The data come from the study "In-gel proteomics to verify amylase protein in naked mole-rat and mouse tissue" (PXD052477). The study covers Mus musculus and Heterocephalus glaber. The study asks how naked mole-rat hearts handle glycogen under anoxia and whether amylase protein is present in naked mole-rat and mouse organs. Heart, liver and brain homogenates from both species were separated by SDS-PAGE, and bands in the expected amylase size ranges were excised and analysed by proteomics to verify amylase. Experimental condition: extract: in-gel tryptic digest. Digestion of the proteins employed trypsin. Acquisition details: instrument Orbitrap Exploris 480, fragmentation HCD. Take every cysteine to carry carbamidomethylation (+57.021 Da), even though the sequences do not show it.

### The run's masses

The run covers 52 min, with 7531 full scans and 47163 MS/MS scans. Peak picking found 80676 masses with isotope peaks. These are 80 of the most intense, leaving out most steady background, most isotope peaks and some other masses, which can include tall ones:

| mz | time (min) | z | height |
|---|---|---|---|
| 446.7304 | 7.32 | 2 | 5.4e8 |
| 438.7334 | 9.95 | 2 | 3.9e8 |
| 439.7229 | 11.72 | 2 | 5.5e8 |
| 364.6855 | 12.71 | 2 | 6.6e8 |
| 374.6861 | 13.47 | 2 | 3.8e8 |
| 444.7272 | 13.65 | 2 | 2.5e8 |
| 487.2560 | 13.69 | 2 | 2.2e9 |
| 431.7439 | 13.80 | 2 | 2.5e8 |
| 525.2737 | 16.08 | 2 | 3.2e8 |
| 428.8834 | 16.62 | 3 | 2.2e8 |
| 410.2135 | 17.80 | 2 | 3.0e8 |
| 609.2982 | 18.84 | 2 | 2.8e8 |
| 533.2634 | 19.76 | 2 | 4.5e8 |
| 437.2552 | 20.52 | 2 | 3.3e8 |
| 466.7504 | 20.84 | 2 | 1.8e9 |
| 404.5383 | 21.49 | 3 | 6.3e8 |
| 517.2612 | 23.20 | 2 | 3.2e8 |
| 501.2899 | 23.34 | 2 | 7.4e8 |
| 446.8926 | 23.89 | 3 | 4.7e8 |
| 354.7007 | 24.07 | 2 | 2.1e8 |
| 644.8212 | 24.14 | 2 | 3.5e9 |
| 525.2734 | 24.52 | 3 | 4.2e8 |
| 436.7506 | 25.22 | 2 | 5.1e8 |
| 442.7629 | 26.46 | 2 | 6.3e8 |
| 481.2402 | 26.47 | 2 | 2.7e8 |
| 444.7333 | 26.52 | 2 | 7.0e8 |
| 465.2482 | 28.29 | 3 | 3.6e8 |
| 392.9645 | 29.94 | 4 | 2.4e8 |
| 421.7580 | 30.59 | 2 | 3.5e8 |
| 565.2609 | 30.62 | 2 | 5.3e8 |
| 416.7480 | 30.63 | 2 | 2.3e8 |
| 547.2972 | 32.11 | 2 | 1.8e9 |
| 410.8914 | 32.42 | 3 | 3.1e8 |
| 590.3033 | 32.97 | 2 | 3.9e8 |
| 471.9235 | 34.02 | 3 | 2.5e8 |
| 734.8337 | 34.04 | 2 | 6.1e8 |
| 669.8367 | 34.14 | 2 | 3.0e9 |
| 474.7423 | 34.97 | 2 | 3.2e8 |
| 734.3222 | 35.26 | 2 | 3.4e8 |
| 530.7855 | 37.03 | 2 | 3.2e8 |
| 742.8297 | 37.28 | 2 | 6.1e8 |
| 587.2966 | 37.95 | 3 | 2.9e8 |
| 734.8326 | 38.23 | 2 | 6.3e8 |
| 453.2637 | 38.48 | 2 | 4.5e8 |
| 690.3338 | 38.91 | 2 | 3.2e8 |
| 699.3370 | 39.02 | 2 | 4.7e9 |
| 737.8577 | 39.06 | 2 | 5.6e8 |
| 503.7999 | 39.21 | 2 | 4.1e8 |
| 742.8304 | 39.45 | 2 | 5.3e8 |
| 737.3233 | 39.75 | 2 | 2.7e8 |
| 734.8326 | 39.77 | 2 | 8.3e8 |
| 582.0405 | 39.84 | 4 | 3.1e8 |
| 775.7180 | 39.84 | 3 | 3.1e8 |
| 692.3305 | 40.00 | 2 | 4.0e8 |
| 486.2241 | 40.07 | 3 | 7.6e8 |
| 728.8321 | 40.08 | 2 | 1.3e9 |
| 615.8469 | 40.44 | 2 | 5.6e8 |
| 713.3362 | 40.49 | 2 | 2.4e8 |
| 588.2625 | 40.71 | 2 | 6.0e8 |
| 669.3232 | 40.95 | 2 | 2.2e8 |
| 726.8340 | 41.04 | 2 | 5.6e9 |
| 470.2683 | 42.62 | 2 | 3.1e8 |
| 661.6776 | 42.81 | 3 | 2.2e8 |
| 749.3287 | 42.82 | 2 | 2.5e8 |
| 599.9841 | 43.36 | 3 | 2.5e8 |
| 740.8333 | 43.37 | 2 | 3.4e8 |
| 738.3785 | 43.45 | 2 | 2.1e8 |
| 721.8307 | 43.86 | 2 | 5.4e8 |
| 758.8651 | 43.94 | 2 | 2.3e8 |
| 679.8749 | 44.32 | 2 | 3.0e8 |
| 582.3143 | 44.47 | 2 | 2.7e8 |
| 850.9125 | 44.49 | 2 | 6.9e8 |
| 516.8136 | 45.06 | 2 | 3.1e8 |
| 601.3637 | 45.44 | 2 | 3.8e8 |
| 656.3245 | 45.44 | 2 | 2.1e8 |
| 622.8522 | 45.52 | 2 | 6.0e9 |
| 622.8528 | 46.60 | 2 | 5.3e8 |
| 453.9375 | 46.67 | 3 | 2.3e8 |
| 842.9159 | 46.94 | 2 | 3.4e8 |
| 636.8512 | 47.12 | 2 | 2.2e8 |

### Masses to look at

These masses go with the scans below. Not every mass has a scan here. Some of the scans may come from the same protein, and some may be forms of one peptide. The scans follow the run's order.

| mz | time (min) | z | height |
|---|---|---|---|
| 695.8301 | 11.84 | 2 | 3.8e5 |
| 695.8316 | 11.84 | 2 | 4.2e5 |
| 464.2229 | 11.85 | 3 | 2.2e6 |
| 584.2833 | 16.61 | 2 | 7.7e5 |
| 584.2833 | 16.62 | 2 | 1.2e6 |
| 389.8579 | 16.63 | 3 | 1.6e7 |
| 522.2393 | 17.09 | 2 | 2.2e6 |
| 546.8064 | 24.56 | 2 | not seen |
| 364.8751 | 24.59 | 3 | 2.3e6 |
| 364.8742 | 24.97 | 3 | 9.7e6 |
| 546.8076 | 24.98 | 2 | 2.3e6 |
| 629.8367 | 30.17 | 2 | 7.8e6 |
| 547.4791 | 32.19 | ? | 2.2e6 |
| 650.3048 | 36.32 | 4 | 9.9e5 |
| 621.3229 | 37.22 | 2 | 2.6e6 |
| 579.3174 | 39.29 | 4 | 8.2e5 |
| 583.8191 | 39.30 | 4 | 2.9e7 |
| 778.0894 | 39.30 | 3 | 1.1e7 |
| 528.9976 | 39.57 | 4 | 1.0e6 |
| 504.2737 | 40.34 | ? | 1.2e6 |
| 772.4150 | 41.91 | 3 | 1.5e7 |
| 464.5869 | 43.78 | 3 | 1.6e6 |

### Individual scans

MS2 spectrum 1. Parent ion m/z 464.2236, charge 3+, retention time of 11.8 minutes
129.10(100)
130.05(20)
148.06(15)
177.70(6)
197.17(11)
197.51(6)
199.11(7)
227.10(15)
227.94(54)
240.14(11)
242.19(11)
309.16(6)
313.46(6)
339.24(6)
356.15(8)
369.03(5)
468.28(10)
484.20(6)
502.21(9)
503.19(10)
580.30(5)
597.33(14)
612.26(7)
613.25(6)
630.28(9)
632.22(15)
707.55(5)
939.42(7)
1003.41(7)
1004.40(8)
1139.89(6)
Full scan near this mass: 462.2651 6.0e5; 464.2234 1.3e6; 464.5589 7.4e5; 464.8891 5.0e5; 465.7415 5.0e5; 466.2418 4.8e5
Identified fragments: 148.06 [y1]; 242.19 [b2]; 339.24 [b3]; 468.28 [b4]; 597.33 [b5]; 130.05 [y1-H2O]; 630.28 [y5-NH3]; 580.30 [b5-NH3]; 356.15 [int(PEE)]; 503.19 [int(PEEM(+15.99))]; 632.22 [int(PEEM(+15.99)E)]
Candidate: KLPEEM(+15.99)EKQNE
Estimated probability: 99%
Also possible: nothing close

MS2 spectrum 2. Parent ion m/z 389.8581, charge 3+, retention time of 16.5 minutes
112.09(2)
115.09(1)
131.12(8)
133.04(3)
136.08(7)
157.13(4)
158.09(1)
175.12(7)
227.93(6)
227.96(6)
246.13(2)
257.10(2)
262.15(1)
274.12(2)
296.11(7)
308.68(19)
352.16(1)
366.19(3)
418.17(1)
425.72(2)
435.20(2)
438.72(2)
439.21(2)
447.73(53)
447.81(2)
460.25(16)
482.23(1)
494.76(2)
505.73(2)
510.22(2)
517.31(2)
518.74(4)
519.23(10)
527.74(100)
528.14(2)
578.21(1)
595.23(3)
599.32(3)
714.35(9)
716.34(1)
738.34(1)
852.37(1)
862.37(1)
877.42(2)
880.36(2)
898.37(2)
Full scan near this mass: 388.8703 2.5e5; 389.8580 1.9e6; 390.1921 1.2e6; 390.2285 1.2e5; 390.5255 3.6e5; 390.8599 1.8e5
Identified fragments: 175.12 [y1]; 262.15 [y2]; 460.25 [y4]; 308.68 [y5^2]; 366.19 [y6^2]; 447.73 [y7^2]; 527.74 [y8^2]; 352.16 [y8^3]; 274.12 [b2]; 158.09 [y1-NH3]; 599.32 [y5-NH3]; 714.35 [y6-NH3]; 877.42 [y7-NH3]; 438.72 [y7-H2O^2]; 439.21 [y7-NH3^2]; 518.74 [y8-H2O^2]; 519.23 [y8-NH3^2]; 246.13 [a2]; 435.20 [int(YDR)]; 595.23 [int(CYDR)]; 112.09 [imm R-NH3]; 133.04 [imm C(cam)]; 136.08 [imm Y]
Candidate: LCYDRPTSR
Estimated probability: 99%
Also possible: nothing close

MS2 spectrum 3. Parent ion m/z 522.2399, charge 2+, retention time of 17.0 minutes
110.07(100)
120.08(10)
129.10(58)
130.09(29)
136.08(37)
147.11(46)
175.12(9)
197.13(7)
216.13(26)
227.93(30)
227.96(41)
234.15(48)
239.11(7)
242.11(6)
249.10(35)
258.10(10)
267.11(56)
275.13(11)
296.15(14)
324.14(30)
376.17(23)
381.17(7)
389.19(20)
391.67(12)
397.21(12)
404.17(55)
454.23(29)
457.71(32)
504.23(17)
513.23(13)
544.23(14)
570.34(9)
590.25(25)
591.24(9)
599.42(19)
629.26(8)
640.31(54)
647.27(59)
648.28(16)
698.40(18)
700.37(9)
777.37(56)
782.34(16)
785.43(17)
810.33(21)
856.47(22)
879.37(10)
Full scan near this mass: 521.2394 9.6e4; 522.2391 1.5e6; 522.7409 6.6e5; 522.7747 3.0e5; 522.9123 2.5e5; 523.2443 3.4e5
Identified fragments: 147.11 [y1]; 234.15 [y2]; 397.21 [y3]; 454.23 [y4]; 640.31 [y5]; 777.37 [y6]; 389.19 [y6^2]; 457.71 [y7^2]; 267.11 [b2]; 404.17 [b3]; 590.25 [b4]; 647.27 [b5]; 324.14 [b5^2]; 810.33 [b6]; 129.10 [y1-H2O]; 130.09 [y1-NH3]; 216.13 [y2-H2O]; 249.10 [b2-H2O]; 629.26 [b5-H2O]; 239.11 [a2]; 376.17 [a3]; 782.34 [a6]; 513.23 [precursor-H2O^2]; 275.13 [int(HH)]; 381.17 [int(HWG)]; 544.23 [int(HWGY)]; 110.07 [imm H]; 136.08 [imm Y]
Candidate: (+42.01)-SHHWGYSK
Estimated probability: 99%
Also possible: nothing close

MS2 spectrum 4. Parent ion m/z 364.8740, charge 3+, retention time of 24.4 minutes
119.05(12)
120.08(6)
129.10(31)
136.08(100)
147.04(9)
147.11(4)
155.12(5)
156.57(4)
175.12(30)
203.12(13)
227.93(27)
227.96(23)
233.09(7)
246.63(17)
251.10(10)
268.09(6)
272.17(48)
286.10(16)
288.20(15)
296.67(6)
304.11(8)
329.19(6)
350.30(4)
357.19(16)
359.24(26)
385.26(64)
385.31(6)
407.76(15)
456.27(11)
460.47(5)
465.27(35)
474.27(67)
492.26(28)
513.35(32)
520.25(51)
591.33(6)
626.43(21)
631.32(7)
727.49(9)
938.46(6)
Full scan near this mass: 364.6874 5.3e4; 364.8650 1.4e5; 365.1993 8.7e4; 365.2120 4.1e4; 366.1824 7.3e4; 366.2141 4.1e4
Identified fragments: 175.12 [y1]; 288.20 [y2]; 385.26 [y3]; 513.35 [y4]; 626.43 [y5]; 727.49 [y6]; 407.76 [y7^2]; 465.27 [y8^2]; 456.27 [y8-H2O^2]; 251.10 [a2]; 286.10 [int(DST-H2O)]; 304.11 [int(DST)]; 136.08 [imm Y]
Candidate: YDSTLKPLR
Estimated probability: 99%
Also possible: nothing close

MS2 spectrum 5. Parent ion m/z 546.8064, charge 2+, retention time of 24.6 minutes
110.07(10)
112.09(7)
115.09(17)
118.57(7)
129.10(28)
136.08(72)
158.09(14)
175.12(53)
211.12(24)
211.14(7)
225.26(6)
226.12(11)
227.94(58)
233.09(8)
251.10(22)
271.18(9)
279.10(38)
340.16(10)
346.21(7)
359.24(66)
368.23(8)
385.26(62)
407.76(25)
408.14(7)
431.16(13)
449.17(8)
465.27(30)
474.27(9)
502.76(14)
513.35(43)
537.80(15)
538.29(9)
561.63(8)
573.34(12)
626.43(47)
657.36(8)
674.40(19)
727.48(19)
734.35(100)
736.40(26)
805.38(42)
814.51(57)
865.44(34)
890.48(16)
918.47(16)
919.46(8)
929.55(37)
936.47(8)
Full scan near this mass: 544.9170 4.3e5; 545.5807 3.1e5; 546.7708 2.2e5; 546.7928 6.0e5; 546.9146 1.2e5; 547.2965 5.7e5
Same neutral mass as scan 4, at another charge and at about the same time. Shared peaks include scan 4's y1, y3, y4, y5, y6, y7^2 and y8^2.
Identified fragments: 175.12 [y1]; 385.26 [y3]; 513.35 [y4]; 626.43 [y5]; 727.48 [y6]; 814.51 [y7]; 407.76 [y7^2]; 929.55 [y8]; 465.27 [y8^2]; 279.10 [b2]; 158.09 [y1-NH3]; 271.18 [y2-NH3]; 368.23 [y3-NH3]; 449.17 [b4-H2O]; 251.10 [a2]; 537.80 [precursor-H2O^2]; 538.29 [precursor-NH3^2]; 211.14 [int(PL)]; 112.09 [imm R-NH3]; 136.08 [imm Y]
Candidate: YDSTLKPLR
Estimated probability: 99%
Also possible: nothing close
Further peaks fit a co-eluting peptide: AREYVDALR (2+, m/z 546.79): 359.24 [y3]; 474.27 [y4]; 573.34 [y5]; 734.35 [b6]; 736.40 [y6]; 805.38 [b7]; 865.44 [y7]; 918.47 [b8]

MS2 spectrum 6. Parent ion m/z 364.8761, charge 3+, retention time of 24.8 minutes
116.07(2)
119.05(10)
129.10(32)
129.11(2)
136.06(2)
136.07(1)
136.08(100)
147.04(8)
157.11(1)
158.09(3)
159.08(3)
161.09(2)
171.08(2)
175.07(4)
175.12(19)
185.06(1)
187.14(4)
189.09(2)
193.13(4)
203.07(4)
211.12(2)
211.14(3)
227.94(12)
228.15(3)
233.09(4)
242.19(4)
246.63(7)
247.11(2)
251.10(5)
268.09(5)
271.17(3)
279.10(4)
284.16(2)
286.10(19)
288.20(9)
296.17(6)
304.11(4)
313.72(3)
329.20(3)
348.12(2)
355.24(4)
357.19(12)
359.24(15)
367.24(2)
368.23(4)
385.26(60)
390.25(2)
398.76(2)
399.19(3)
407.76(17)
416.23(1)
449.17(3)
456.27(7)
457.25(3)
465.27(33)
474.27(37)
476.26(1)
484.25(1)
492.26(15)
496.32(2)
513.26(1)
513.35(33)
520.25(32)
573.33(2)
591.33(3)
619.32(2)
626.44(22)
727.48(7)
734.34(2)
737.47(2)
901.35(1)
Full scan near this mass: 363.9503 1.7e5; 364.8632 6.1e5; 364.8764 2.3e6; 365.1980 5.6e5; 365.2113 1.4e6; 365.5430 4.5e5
The same precursor as scan 4 and at about the same time. The peaks in common include scan 4's y1, y2, y3, y4, y5, y6, y7^2 and y8^2.
Identified fragments: 175.12 [y1]; 288.20 [y2]; 385.26 [y3]; 193.13 [y3^2]; 513.35 [y4]; 626.44 [y5]; 313.72 [y5^2]; 727.48 [y6]; 407.76 [y7^2]; 465.27 [y8^2]; 279.10 [b2]; 157.11 [y1-H2O]; 158.09 [y1-NH3]; 271.17 [y2-NH3]; 368.23 [y3-NH3]; 496.32 [y4-NH3]; 355.24 [y6-H2O^2]; 398.76 [y7-H2O^2]; 456.27 [y8-H2O^2]; 348.12 [b3-H2O]; 449.17 [b4-H2O]; 251.10 [a2]; 161.09 [int(ST-CO)]; 171.08 [int(ST-H2O)]; 175.07 [int(DS-CO)]; 189.09 [int(ST)]; 203.07 [int(DS)]; 211.14 [int(PL)]; 242.19 [int(LK)]; 286.10 [int(DST-H2O)]; 304.11 [int(DST)]; 129.11 [imm R]; 136.08 [imm Y]
Candidate: YDSTLKPLR
Estimated probability: 90%
Also possible: nothing close

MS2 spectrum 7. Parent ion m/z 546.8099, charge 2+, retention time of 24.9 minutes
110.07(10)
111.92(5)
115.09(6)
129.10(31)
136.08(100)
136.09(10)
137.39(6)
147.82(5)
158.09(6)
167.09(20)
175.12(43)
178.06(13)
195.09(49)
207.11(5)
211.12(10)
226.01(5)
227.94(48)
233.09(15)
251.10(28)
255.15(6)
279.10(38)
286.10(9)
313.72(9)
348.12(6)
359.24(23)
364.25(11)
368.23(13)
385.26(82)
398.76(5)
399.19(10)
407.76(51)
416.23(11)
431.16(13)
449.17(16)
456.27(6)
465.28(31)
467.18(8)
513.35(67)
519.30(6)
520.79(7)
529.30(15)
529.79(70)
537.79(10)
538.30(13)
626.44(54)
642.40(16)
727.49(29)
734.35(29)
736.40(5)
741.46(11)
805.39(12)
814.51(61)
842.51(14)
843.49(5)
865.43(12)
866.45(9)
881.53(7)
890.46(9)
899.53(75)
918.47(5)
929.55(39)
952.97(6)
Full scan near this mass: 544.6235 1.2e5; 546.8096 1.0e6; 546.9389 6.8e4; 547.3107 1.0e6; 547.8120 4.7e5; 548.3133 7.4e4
The same neutral mass as scan 6, in a different charge state and at about the same time. Shared peaks include that scan's y1, y3, y4, y5, y5^2, y6, y7^2 and y8^2.
Identified fragments: 175.12 [y1]; 385.26 [y3]; 513.35 [y4]; 626.44 [y5]; 313.72 [y5^2]; 727.49 [y6]; 364.25 [y6^2]; 814.51 [y7]; 407.76 [y7^2]; 929.55 [y8]; 465.28 [y8^2]; 279.10 [b2]; 467.18 [b4]; 158.09 [y1-NH3]; 368.23 [y3-NH3]; 398.76 [y7-H2O^2]; 456.27 [y8-H2O^2]; 348.12 [b3-H2O]; 449.17 [b4-H2O]; 251.10 [a2]; 538.30 [precursor-NH3^2]; 136.08 [imm Y]
Candidate: YDSTLKPLR
Estimated probability: 90%
Also possible: nothing close
Further peaks fit a co-eluting peptide: GHGTVLLSGPR (2+, m/z 547.31): 195.09 [b2]; 416.23 [y4]; 642.40 [y6]; 741.46 [y7]; 842.51 [y8]; 899.53 [y9]

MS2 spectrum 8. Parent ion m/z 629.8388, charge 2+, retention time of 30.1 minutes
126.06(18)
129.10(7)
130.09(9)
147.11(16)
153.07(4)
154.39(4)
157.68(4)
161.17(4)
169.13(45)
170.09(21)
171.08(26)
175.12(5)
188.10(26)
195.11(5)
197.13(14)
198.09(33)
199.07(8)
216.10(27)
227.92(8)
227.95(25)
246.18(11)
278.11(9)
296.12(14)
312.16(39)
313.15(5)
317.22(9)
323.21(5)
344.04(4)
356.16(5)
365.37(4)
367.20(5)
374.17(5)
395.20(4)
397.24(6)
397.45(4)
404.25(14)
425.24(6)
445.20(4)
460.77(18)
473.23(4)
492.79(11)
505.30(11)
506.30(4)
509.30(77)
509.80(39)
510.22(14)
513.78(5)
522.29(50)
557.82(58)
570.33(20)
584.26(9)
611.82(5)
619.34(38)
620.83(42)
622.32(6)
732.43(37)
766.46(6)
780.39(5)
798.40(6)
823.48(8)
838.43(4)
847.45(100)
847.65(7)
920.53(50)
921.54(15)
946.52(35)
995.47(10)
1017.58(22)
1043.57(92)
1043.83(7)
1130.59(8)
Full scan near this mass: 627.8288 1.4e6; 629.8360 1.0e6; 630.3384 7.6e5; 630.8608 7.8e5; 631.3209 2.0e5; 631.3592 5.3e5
Identified fragments: 147.11 [y1]; 246.18 [y2]; 317.22 [y3]; 404.25 [y4]; 505.30 [y5]; 619.34 [y6]; 732.43 [y7]; 847.45 [y8]; 946.52 [y9]; 1043.57 [y10]; 522.29 [y10^2]; 216.10 [b2]; 313.15 [b3]; 129.10 [y1-H2O]; 130.09 [y1-NH3]; 513.78 [y10-NH3^2]; 198.09 [b2-H2O]; 199.07 [b2-NH3]; 296.12 [b3-NH3]; 510.22 [b5-NH3]; 622.32 [b6-H2O]; 188.10 [a2]; 620.83 [precursor-H2O^2]; 169.13 [int(PV-CO)]; 197.13 [int(PV)]; 312.16 [int(PVD)]; 374.17 [int(NTSA)]
Candidate: QSPVDINTSAVK
Estimated probability: 99%
Also possible: nothing close

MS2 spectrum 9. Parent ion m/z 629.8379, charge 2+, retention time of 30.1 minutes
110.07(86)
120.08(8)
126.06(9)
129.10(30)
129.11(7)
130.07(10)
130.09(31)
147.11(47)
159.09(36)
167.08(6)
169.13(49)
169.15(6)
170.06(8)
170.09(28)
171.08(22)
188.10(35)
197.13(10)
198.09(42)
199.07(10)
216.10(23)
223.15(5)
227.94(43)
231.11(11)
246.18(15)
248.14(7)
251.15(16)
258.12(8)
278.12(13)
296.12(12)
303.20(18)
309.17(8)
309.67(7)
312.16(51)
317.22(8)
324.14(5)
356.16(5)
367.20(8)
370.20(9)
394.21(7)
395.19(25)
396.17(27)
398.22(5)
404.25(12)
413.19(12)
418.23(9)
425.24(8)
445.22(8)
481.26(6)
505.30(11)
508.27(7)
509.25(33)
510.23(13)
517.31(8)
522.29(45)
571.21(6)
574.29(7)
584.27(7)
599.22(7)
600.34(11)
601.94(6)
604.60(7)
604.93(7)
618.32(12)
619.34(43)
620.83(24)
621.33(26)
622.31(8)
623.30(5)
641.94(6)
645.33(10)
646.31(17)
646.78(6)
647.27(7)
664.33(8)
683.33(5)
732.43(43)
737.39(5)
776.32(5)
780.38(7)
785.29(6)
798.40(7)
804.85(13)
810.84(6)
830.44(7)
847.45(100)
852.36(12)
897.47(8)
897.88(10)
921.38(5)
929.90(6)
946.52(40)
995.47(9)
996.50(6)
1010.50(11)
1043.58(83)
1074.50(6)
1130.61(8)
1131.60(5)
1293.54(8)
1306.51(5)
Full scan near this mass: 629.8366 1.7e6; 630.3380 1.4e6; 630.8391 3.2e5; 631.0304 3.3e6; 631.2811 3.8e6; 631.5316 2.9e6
The same precursor as scan 8 and at about the same time. Shared peaks include that scan's y4, y5, y6, y7, y8, y9, y10 and y10^2.
Identified fragments: 147.11 [y1]; 246.18 [y2]; 317.22 [y3]; 404.25 [y4]; 505.30 [y5]; 619.34 [y6]; 732.43 [y7]; 847.45 [y8]; 946.52 [y9]; 1043.58 [y10]; 522.29 [y10^2]; 1130.61 [y11]; 216.10 [b2]; 129.10 [y1-H2O]; 130.09 [y1-NH3]; 830.44 [y8-NH3]; 198.09 [b2-H2O]; 199.07 [b2-NH3]; 296.12 [b3-NH3]; 394.21 [b4-H2O]; 510.23 [b5-NH3]; 623.30 [b6-NH3]; 995.47 [b10-H2O]; 188.10 [a2]; 620.83 [precursor-H2O^2]; 621.33 [precursor-NH3^2]; 169.13 [int(PV-CO)]; 197.13 [int(PV)]; 312.16 [int(PVD)]; 425.24 [int(PVDI)]
Candidate: QSPVDINTSAVK
Estimated probability: 99%
Also possible: nothing close

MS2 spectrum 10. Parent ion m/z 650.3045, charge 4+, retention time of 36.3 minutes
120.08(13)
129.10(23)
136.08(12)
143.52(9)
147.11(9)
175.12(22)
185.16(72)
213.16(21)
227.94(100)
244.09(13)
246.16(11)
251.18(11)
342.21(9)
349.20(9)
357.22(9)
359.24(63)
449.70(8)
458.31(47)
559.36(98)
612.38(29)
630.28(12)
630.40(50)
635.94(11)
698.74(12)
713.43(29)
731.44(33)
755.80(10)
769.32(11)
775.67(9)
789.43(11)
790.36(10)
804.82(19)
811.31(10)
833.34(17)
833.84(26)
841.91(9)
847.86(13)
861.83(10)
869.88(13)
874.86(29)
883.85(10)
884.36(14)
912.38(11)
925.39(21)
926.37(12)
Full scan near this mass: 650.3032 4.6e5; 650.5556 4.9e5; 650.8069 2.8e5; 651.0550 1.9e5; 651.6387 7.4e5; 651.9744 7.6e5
Identified fragments: -
Candidate: not identified

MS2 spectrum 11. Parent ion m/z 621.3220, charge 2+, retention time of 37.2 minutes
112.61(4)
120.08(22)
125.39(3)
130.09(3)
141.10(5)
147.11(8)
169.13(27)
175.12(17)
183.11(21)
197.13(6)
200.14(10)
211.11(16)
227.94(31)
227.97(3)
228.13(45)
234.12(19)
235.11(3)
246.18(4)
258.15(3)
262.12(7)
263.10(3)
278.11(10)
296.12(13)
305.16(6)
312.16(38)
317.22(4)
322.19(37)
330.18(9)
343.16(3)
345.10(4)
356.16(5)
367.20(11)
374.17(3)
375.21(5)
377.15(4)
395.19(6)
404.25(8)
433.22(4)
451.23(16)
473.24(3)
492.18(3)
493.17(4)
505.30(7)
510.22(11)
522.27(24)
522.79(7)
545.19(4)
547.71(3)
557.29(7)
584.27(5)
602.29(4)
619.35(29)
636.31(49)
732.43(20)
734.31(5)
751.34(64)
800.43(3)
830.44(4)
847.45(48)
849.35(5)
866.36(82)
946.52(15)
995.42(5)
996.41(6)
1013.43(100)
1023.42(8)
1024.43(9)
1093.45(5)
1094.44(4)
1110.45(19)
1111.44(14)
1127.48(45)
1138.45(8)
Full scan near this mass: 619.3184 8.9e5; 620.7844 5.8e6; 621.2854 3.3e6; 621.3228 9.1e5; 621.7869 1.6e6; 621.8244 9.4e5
Against scan 9, this peptide measures about 17.03 Da lighter. Recurring here: that scan's y1, y2, y3, y4, y5, y7, y8 and y9.
Identified fragments: 147.11 [y1]; 246.18 [y2]; 317.22 [y3]; 404.25 [y4]; 505.30 [y5]; 732.43 [y7]; 847.45 [y8]; 946.52 [y9]; 296.12 [b3]; 395.19 [b4]; 510.22 [b5]; 130.09 [y1-NH3]; 278.11 [b3-H2O]; 367.20 [a4]
Candidate: (-17.03)-QSPVDINTSAVK
Estimated probability: 99%
Also possible: nothing close

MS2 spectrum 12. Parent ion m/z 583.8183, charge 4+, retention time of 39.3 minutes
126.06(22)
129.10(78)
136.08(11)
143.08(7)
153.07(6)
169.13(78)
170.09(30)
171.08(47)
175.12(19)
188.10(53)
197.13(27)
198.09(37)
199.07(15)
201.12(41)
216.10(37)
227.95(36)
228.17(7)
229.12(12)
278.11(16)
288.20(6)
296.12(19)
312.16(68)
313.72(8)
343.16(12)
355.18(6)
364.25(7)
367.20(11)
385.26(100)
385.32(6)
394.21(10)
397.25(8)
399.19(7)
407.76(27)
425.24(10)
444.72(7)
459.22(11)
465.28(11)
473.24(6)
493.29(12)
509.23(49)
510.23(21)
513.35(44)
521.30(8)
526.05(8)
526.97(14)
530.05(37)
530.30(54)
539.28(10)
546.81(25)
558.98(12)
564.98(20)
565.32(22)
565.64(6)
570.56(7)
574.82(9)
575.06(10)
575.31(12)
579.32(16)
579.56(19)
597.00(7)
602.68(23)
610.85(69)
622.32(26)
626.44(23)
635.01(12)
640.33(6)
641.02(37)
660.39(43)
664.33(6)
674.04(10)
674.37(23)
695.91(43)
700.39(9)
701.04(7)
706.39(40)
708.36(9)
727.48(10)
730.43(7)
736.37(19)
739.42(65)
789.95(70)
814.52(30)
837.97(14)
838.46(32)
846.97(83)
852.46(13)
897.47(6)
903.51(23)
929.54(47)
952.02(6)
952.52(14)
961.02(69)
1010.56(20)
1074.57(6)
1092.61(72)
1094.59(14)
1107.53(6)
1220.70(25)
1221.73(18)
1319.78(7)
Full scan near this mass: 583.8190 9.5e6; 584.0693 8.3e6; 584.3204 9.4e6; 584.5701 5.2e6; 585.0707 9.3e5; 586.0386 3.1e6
Compared with scan 8, the neutral mass is about 1073.58 Da heavier. The peaks in common include scan 8's b2. Moved by the same mass: that scan's y1 to 1220.70 (y10 here), y2 to 1319.78 (y11 here).
Identified fragments: 175.12 [y1]; 288.20 [y2]; 385.26 [y3]; 513.35 [y4]; 626.44 [y5]; 313.72 [y5^2]; 727.48 [y6]; 364.25 [y6^2]; 814.52 [y7]; 407.76 [y7^2]; 929.54 [y8]; 465.28 [y8^2]; 1092.61 [y9]; 546.81 [y9^2]; 1220.70 [y10]; 610.85 [y10^2]; 1319.78 [y11]; 660.39 [y11^2]; 695.91 [y12^2]; 739.42 [y13^2]; 493.29 [y13^3]; 789.95 [y14^2]; 526.97 [y14^3]; 846.97 [y15^2]; 564.98 [y15^3]; 903.51 [y16^2]; 602.68 [y16^3]; 961.02 [y17^2]; 641.02 [y17^3]; 1010.56 [y18^2]; 674.04 [y18^3]; 706.39 [y19^3]; 530.05 [y19^4]; 216.10 [b2]; 640.33 [b6]; 730.43 [y13-H2O^2]; 837.97 [y15-H2O^2]; 838.46 [y15-NH3^2]; 952.02 [y17-H2O^2]; 952.52 [y17-NH3^2]; 198.09 [b2-H2O]; 199.07 [b2-NH3]; 296.12 [b3-NH3]; 394.21 [b4-H2O]; 509.23 [b5-H2O]; 622.32 [b6-H2O]; 736.37 [b7-H2O]; 188.10 [a2]; 579.32 [precursor-H2O^4]; 579.56 [precursor-NH3^4]; 169.13 [int(PV-CO)]; 197.13 [int(PV)]; 201.12 [int(DI-CO)]; 228.17 [int(VK)]; 229.12 [int(DI)]; 312.16 [int(PVD)]; 343.16 [int(DIN)]; 399.19 [int(SPVD)]; 425.24 [int(PVDI)]; 539.28 [int(PVDIN)]; 136.08 [imm Y]; 530.30 [y19^4 iso1]; 565.32 [y15^3 iso1]; 674.37 [y18^3 iso1]
Candidate: QSPVDINTSAVKYDSTLKPLR
Estimated probability: 99%
Also possible: nothing close

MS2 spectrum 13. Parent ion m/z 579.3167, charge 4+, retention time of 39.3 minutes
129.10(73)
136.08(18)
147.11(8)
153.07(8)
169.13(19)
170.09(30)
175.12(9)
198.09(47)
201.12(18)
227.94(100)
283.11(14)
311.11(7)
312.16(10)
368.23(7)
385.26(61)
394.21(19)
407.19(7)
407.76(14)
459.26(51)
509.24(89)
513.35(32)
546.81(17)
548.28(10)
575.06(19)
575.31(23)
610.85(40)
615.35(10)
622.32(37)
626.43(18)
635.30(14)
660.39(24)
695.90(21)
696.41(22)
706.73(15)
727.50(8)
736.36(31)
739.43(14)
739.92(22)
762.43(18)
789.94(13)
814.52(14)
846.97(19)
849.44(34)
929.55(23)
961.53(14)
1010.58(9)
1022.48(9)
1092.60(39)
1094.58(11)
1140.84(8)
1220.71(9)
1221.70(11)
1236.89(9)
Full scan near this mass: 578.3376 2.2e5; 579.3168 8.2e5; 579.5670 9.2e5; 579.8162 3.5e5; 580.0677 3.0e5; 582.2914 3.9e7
Identified fragments: 175.12 [y1]; 385.26 [y3]; 513.35 [y4]; 626.43 [y5]; 814.52 [y7]; 407.76 [y7^2]; 929.55 [y8]; 1092.60 [y9]; 546.81 [y9^2]; 1220.71 [y10]; 610.85 [y10^2]; 660.39 [y11^2]; 695.90 [y12^2]; 739.43 [y13^2]; 789.94 [y14^2]; 846.97 [y15^2]; 198.09 [b2]; 394.21 [b4]; 509.24 [b5]; 622.32 [b6]; 736.36 [b7]; 368.23 [y3-NH3]; 170.09 [a2]; 575.06 [precursor-NH3^4]; 312.16 [int(PVD)]; 407.19 [int(KYD)]; 136.08 [imm Y]; 575.31 [precursor-NH3^4 iso1]; 696.41 [y12^2 iso1]
Candidate: QS(-18.01)PVDINTSAVKYDSTLKPLR
Estimated probability: 50%
Also possible: QSPVD(-18.01)INTSAVKYDSTLKPLR - 30%

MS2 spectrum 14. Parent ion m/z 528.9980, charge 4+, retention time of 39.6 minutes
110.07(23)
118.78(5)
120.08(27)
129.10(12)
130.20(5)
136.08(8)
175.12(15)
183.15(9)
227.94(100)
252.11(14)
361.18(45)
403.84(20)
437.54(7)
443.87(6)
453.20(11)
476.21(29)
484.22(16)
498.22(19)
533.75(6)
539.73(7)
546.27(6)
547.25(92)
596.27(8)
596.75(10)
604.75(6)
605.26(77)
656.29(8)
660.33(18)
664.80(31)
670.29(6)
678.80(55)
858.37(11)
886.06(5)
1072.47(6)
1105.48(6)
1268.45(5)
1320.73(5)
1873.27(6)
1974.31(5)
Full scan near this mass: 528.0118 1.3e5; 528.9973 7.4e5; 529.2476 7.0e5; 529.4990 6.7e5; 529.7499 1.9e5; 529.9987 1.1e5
Identified fragments: 175.12 [y1]; 361.18 [y3]; 476.21 [y4]; 547.25 [y5]; 660.33 [y6]; 252.11 [b2]; 858.37 [b7]; 498.22 [b8^2]; 605.26 [b10^2]; 403.84 [b10^3]; 678.80 [b11^2]; 596.75 [b10-NH3^2]; 670.29 [b11-NH3^2]; 110.07 [imm H]; 120.08 [imm F]
Candidate: HNGPEHWHVDFPIAN(+0.98)GER
Estimated probability: 99%
Also possible: nothing close

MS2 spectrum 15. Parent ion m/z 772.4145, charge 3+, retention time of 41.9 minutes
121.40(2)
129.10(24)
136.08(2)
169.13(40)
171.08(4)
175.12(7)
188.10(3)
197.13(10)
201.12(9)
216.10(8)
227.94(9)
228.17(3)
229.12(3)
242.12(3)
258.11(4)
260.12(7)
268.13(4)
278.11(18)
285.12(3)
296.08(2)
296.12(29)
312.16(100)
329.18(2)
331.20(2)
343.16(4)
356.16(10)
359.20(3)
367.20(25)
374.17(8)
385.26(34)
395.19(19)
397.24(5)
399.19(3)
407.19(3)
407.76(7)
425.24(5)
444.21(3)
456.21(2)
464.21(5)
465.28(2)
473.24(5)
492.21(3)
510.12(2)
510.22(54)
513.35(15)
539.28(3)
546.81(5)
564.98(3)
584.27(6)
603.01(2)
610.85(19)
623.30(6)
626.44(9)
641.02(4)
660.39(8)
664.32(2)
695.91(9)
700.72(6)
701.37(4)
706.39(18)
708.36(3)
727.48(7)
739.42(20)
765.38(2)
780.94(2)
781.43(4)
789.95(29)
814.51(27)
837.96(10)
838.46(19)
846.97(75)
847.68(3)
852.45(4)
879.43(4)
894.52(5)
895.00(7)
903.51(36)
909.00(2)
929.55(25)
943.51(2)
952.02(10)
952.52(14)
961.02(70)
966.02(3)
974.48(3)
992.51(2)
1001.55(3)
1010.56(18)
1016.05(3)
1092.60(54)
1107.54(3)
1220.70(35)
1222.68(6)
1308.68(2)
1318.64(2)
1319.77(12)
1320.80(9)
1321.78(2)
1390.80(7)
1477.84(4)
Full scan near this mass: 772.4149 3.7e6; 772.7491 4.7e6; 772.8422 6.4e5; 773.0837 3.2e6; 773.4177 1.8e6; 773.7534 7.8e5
Against scan 12, the neutral mass is about 17.02 Da lighter. Shared peaks include that scan's y12^2, y13^2, y14^2, y15^2, y16^2, y17^2, y18^2 and y19^3. Shifted by that mass: scan 12's b6 to 623.30.
Identified fragments: 175.12 [y1]; 385.26 [y3]; 513.35 [y4]; 626.44 [y5]; 727.48 [y6]; 814.51 [y7]; 407.76 [y7^2]; 929.55 [y8]; 465.28 [y8^2]; 1092.60 [y9]; 546.81 [y9^2]; 1220.70 [y10]; 610.85 [y10^2]; 1319.77 [y11]; 660.39 [y11^2]; 1390.80 [y12]; 695.91 [y12^2]; 1477.84 [y13]; 739.42 [y13^2]; 789.95 [y14^2]; 846.97 [y15^2]; 903.51 [y16^2]; 961.02 [y17^2]; 1010.56 [y18^2]; 706.39 [y19^3]; 296.12 [b3]; 395.19 [b4]; 510.22 [b5]; 623.30 [b6]; 780.94 [y14-H2O^2]; 837.96 [y15-H2O^2]; 838.46 [y15-NH3^2]; 895.00 [y16-NH3^2]; 952.02 [y17-H2O^2]; 952.52 [y17-NH3^2]; 1001.55 [y18-H2O^2]; 278.11 [b3-H2O]; 492.21 [b5-H2O]; 171.08 [a2]; 268.13 [a3]; 367.20 [a4]; 169.13 [int(PV-CO)]; 188.10 [int(NT-CO)]; 197.13 [int(PV)]; 201.12 [int(DI-CO)]; 216.10 [int(NT)]; 228.17 [int(VK)]; 229.12 [int(DI)]; 242.12 [int(TSA-H2O)]; 260.12 [int(TSA)]; 312.16 [int(PVD)]; 329.18 [int(INT)]; 343.16 [int(DIN)]; 359.20 [int(TSAV)]; 374.17 [int(NTSA)]; 399.19 [int(SPVD)]; 407.19 [int(KYD)]; 425.24 [int(PVDI)]; 444.21 [int(DINT)]; 539.28 [int(PVDIN)]; 136.08 [imm Y]
Candidate: (-17.03)-QSPVDINTSAVKYDSTLKPLR
Estimated probability: 99%
Also possible: nothing close

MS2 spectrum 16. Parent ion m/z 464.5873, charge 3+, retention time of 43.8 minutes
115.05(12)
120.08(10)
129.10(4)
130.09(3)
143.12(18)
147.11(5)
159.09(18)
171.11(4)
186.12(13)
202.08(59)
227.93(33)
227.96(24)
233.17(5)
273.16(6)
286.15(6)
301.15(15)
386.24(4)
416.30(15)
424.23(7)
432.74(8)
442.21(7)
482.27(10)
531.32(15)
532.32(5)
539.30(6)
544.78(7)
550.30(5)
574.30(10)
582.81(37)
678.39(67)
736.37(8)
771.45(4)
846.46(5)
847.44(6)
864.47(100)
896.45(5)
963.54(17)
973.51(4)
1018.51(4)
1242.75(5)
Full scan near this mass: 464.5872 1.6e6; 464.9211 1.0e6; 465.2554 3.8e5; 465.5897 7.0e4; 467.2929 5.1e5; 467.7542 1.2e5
Identified fragments: 147.11 [y1]; 416.30 [y3]; 531.32 [y4]; 678.39 [y5]; 864.47 [y6]; 432.74 [y6^2]; 963.54 [y7]; 482.27 [y7^2]; 582.81 [y9^2]; 115.05 [b2]; 129.10 [y1-H2O]; 130.09 [y1-NH3]; 846.46 [y6-H2O]; 847.44 [y6-NH3]; 424.23 [y6-NH3^2]; 574.30 [y9-NH3^2]; 143.12 [int(GL-CO)]; 171.11 [int(GL)]; 202.08 [int(SN)]; 286.15 [int(VW)]; 301.15 [int(SNV)]; 120.08 [imm F]; 159.09 [imm W]
Candidate: GGLSNVWFDRLK
Estimated probability: 99%
Also possible: nothing close

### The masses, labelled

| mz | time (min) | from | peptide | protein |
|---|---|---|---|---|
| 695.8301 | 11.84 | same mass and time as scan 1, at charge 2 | KLPEEM(+15.99)EKQNE | LYPLAL1 |
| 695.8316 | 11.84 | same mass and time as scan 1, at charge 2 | KLPEEM(+15.99)EKQNE | LYPLAL1 |
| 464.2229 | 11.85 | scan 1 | KLPEEM(+15.99)EKQNE | LYPLAL1 |
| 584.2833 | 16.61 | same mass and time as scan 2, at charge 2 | LCYDRPTSR | CA2 |
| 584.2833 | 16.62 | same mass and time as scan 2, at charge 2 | LCYDRPTSR | CA2 |
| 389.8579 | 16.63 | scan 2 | LCYDRPTSR | CA2 |
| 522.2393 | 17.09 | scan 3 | (+42.01)-SHHWGYSK | CA2 |
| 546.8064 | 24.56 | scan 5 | YDSTLKPLR | CA2 |
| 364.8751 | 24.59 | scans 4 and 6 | YDSTLKPLR | CA2 |
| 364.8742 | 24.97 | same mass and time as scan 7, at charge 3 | YDSTLKPLR | CA2 |
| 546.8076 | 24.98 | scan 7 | YDSTLKPLR | CA2 |
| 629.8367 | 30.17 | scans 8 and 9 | QSPVDINTSAVK | CA2 |
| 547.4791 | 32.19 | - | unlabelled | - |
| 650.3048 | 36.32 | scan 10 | unlabelled | - |
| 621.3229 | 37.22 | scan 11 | (-17.03)-QSPVDINTSAVK | CA2 |
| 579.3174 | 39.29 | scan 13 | QS(-18.01)PVDINTSAVKYDSTLKPLR (only a guess) | CA2, if the peptide is right |
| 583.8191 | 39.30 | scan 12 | QSPVDINTSAVKYDSTLKPLR | CA2 |
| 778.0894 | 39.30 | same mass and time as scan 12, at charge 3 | QSPVDINTSAVKYDSTLKPLR | CA2 |
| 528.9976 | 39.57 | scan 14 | HNGPEHWHVDFPIAN(+0.98)GER | CA2 |
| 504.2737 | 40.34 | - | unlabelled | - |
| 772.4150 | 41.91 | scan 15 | (-17.03)-QSPVDINTSAVKYDSTLKPLR | CA2 |
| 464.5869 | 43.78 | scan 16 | GGLSNVWFDRLK | LYPLAL1 |

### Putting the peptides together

- Scans 1 and 16: 2 peptides of Lysophospholipase-like protein 1 (LYPLAL1, A0A0P6J1D1, Heterocephalus glaber). These scans cover residues 72-83 and 229-239 of its 239 residues.
- Scans 2, 3, 4, 5, 6, 7, 8, 9, 11, 12, 14 and 15: 6 peptides of Carbonic anhydrase (CA2, A0A0P6IYD3, Heterocephalus glaber). These scans cover residues 2-57 of its 260 residues. Scan 13 may belong here too.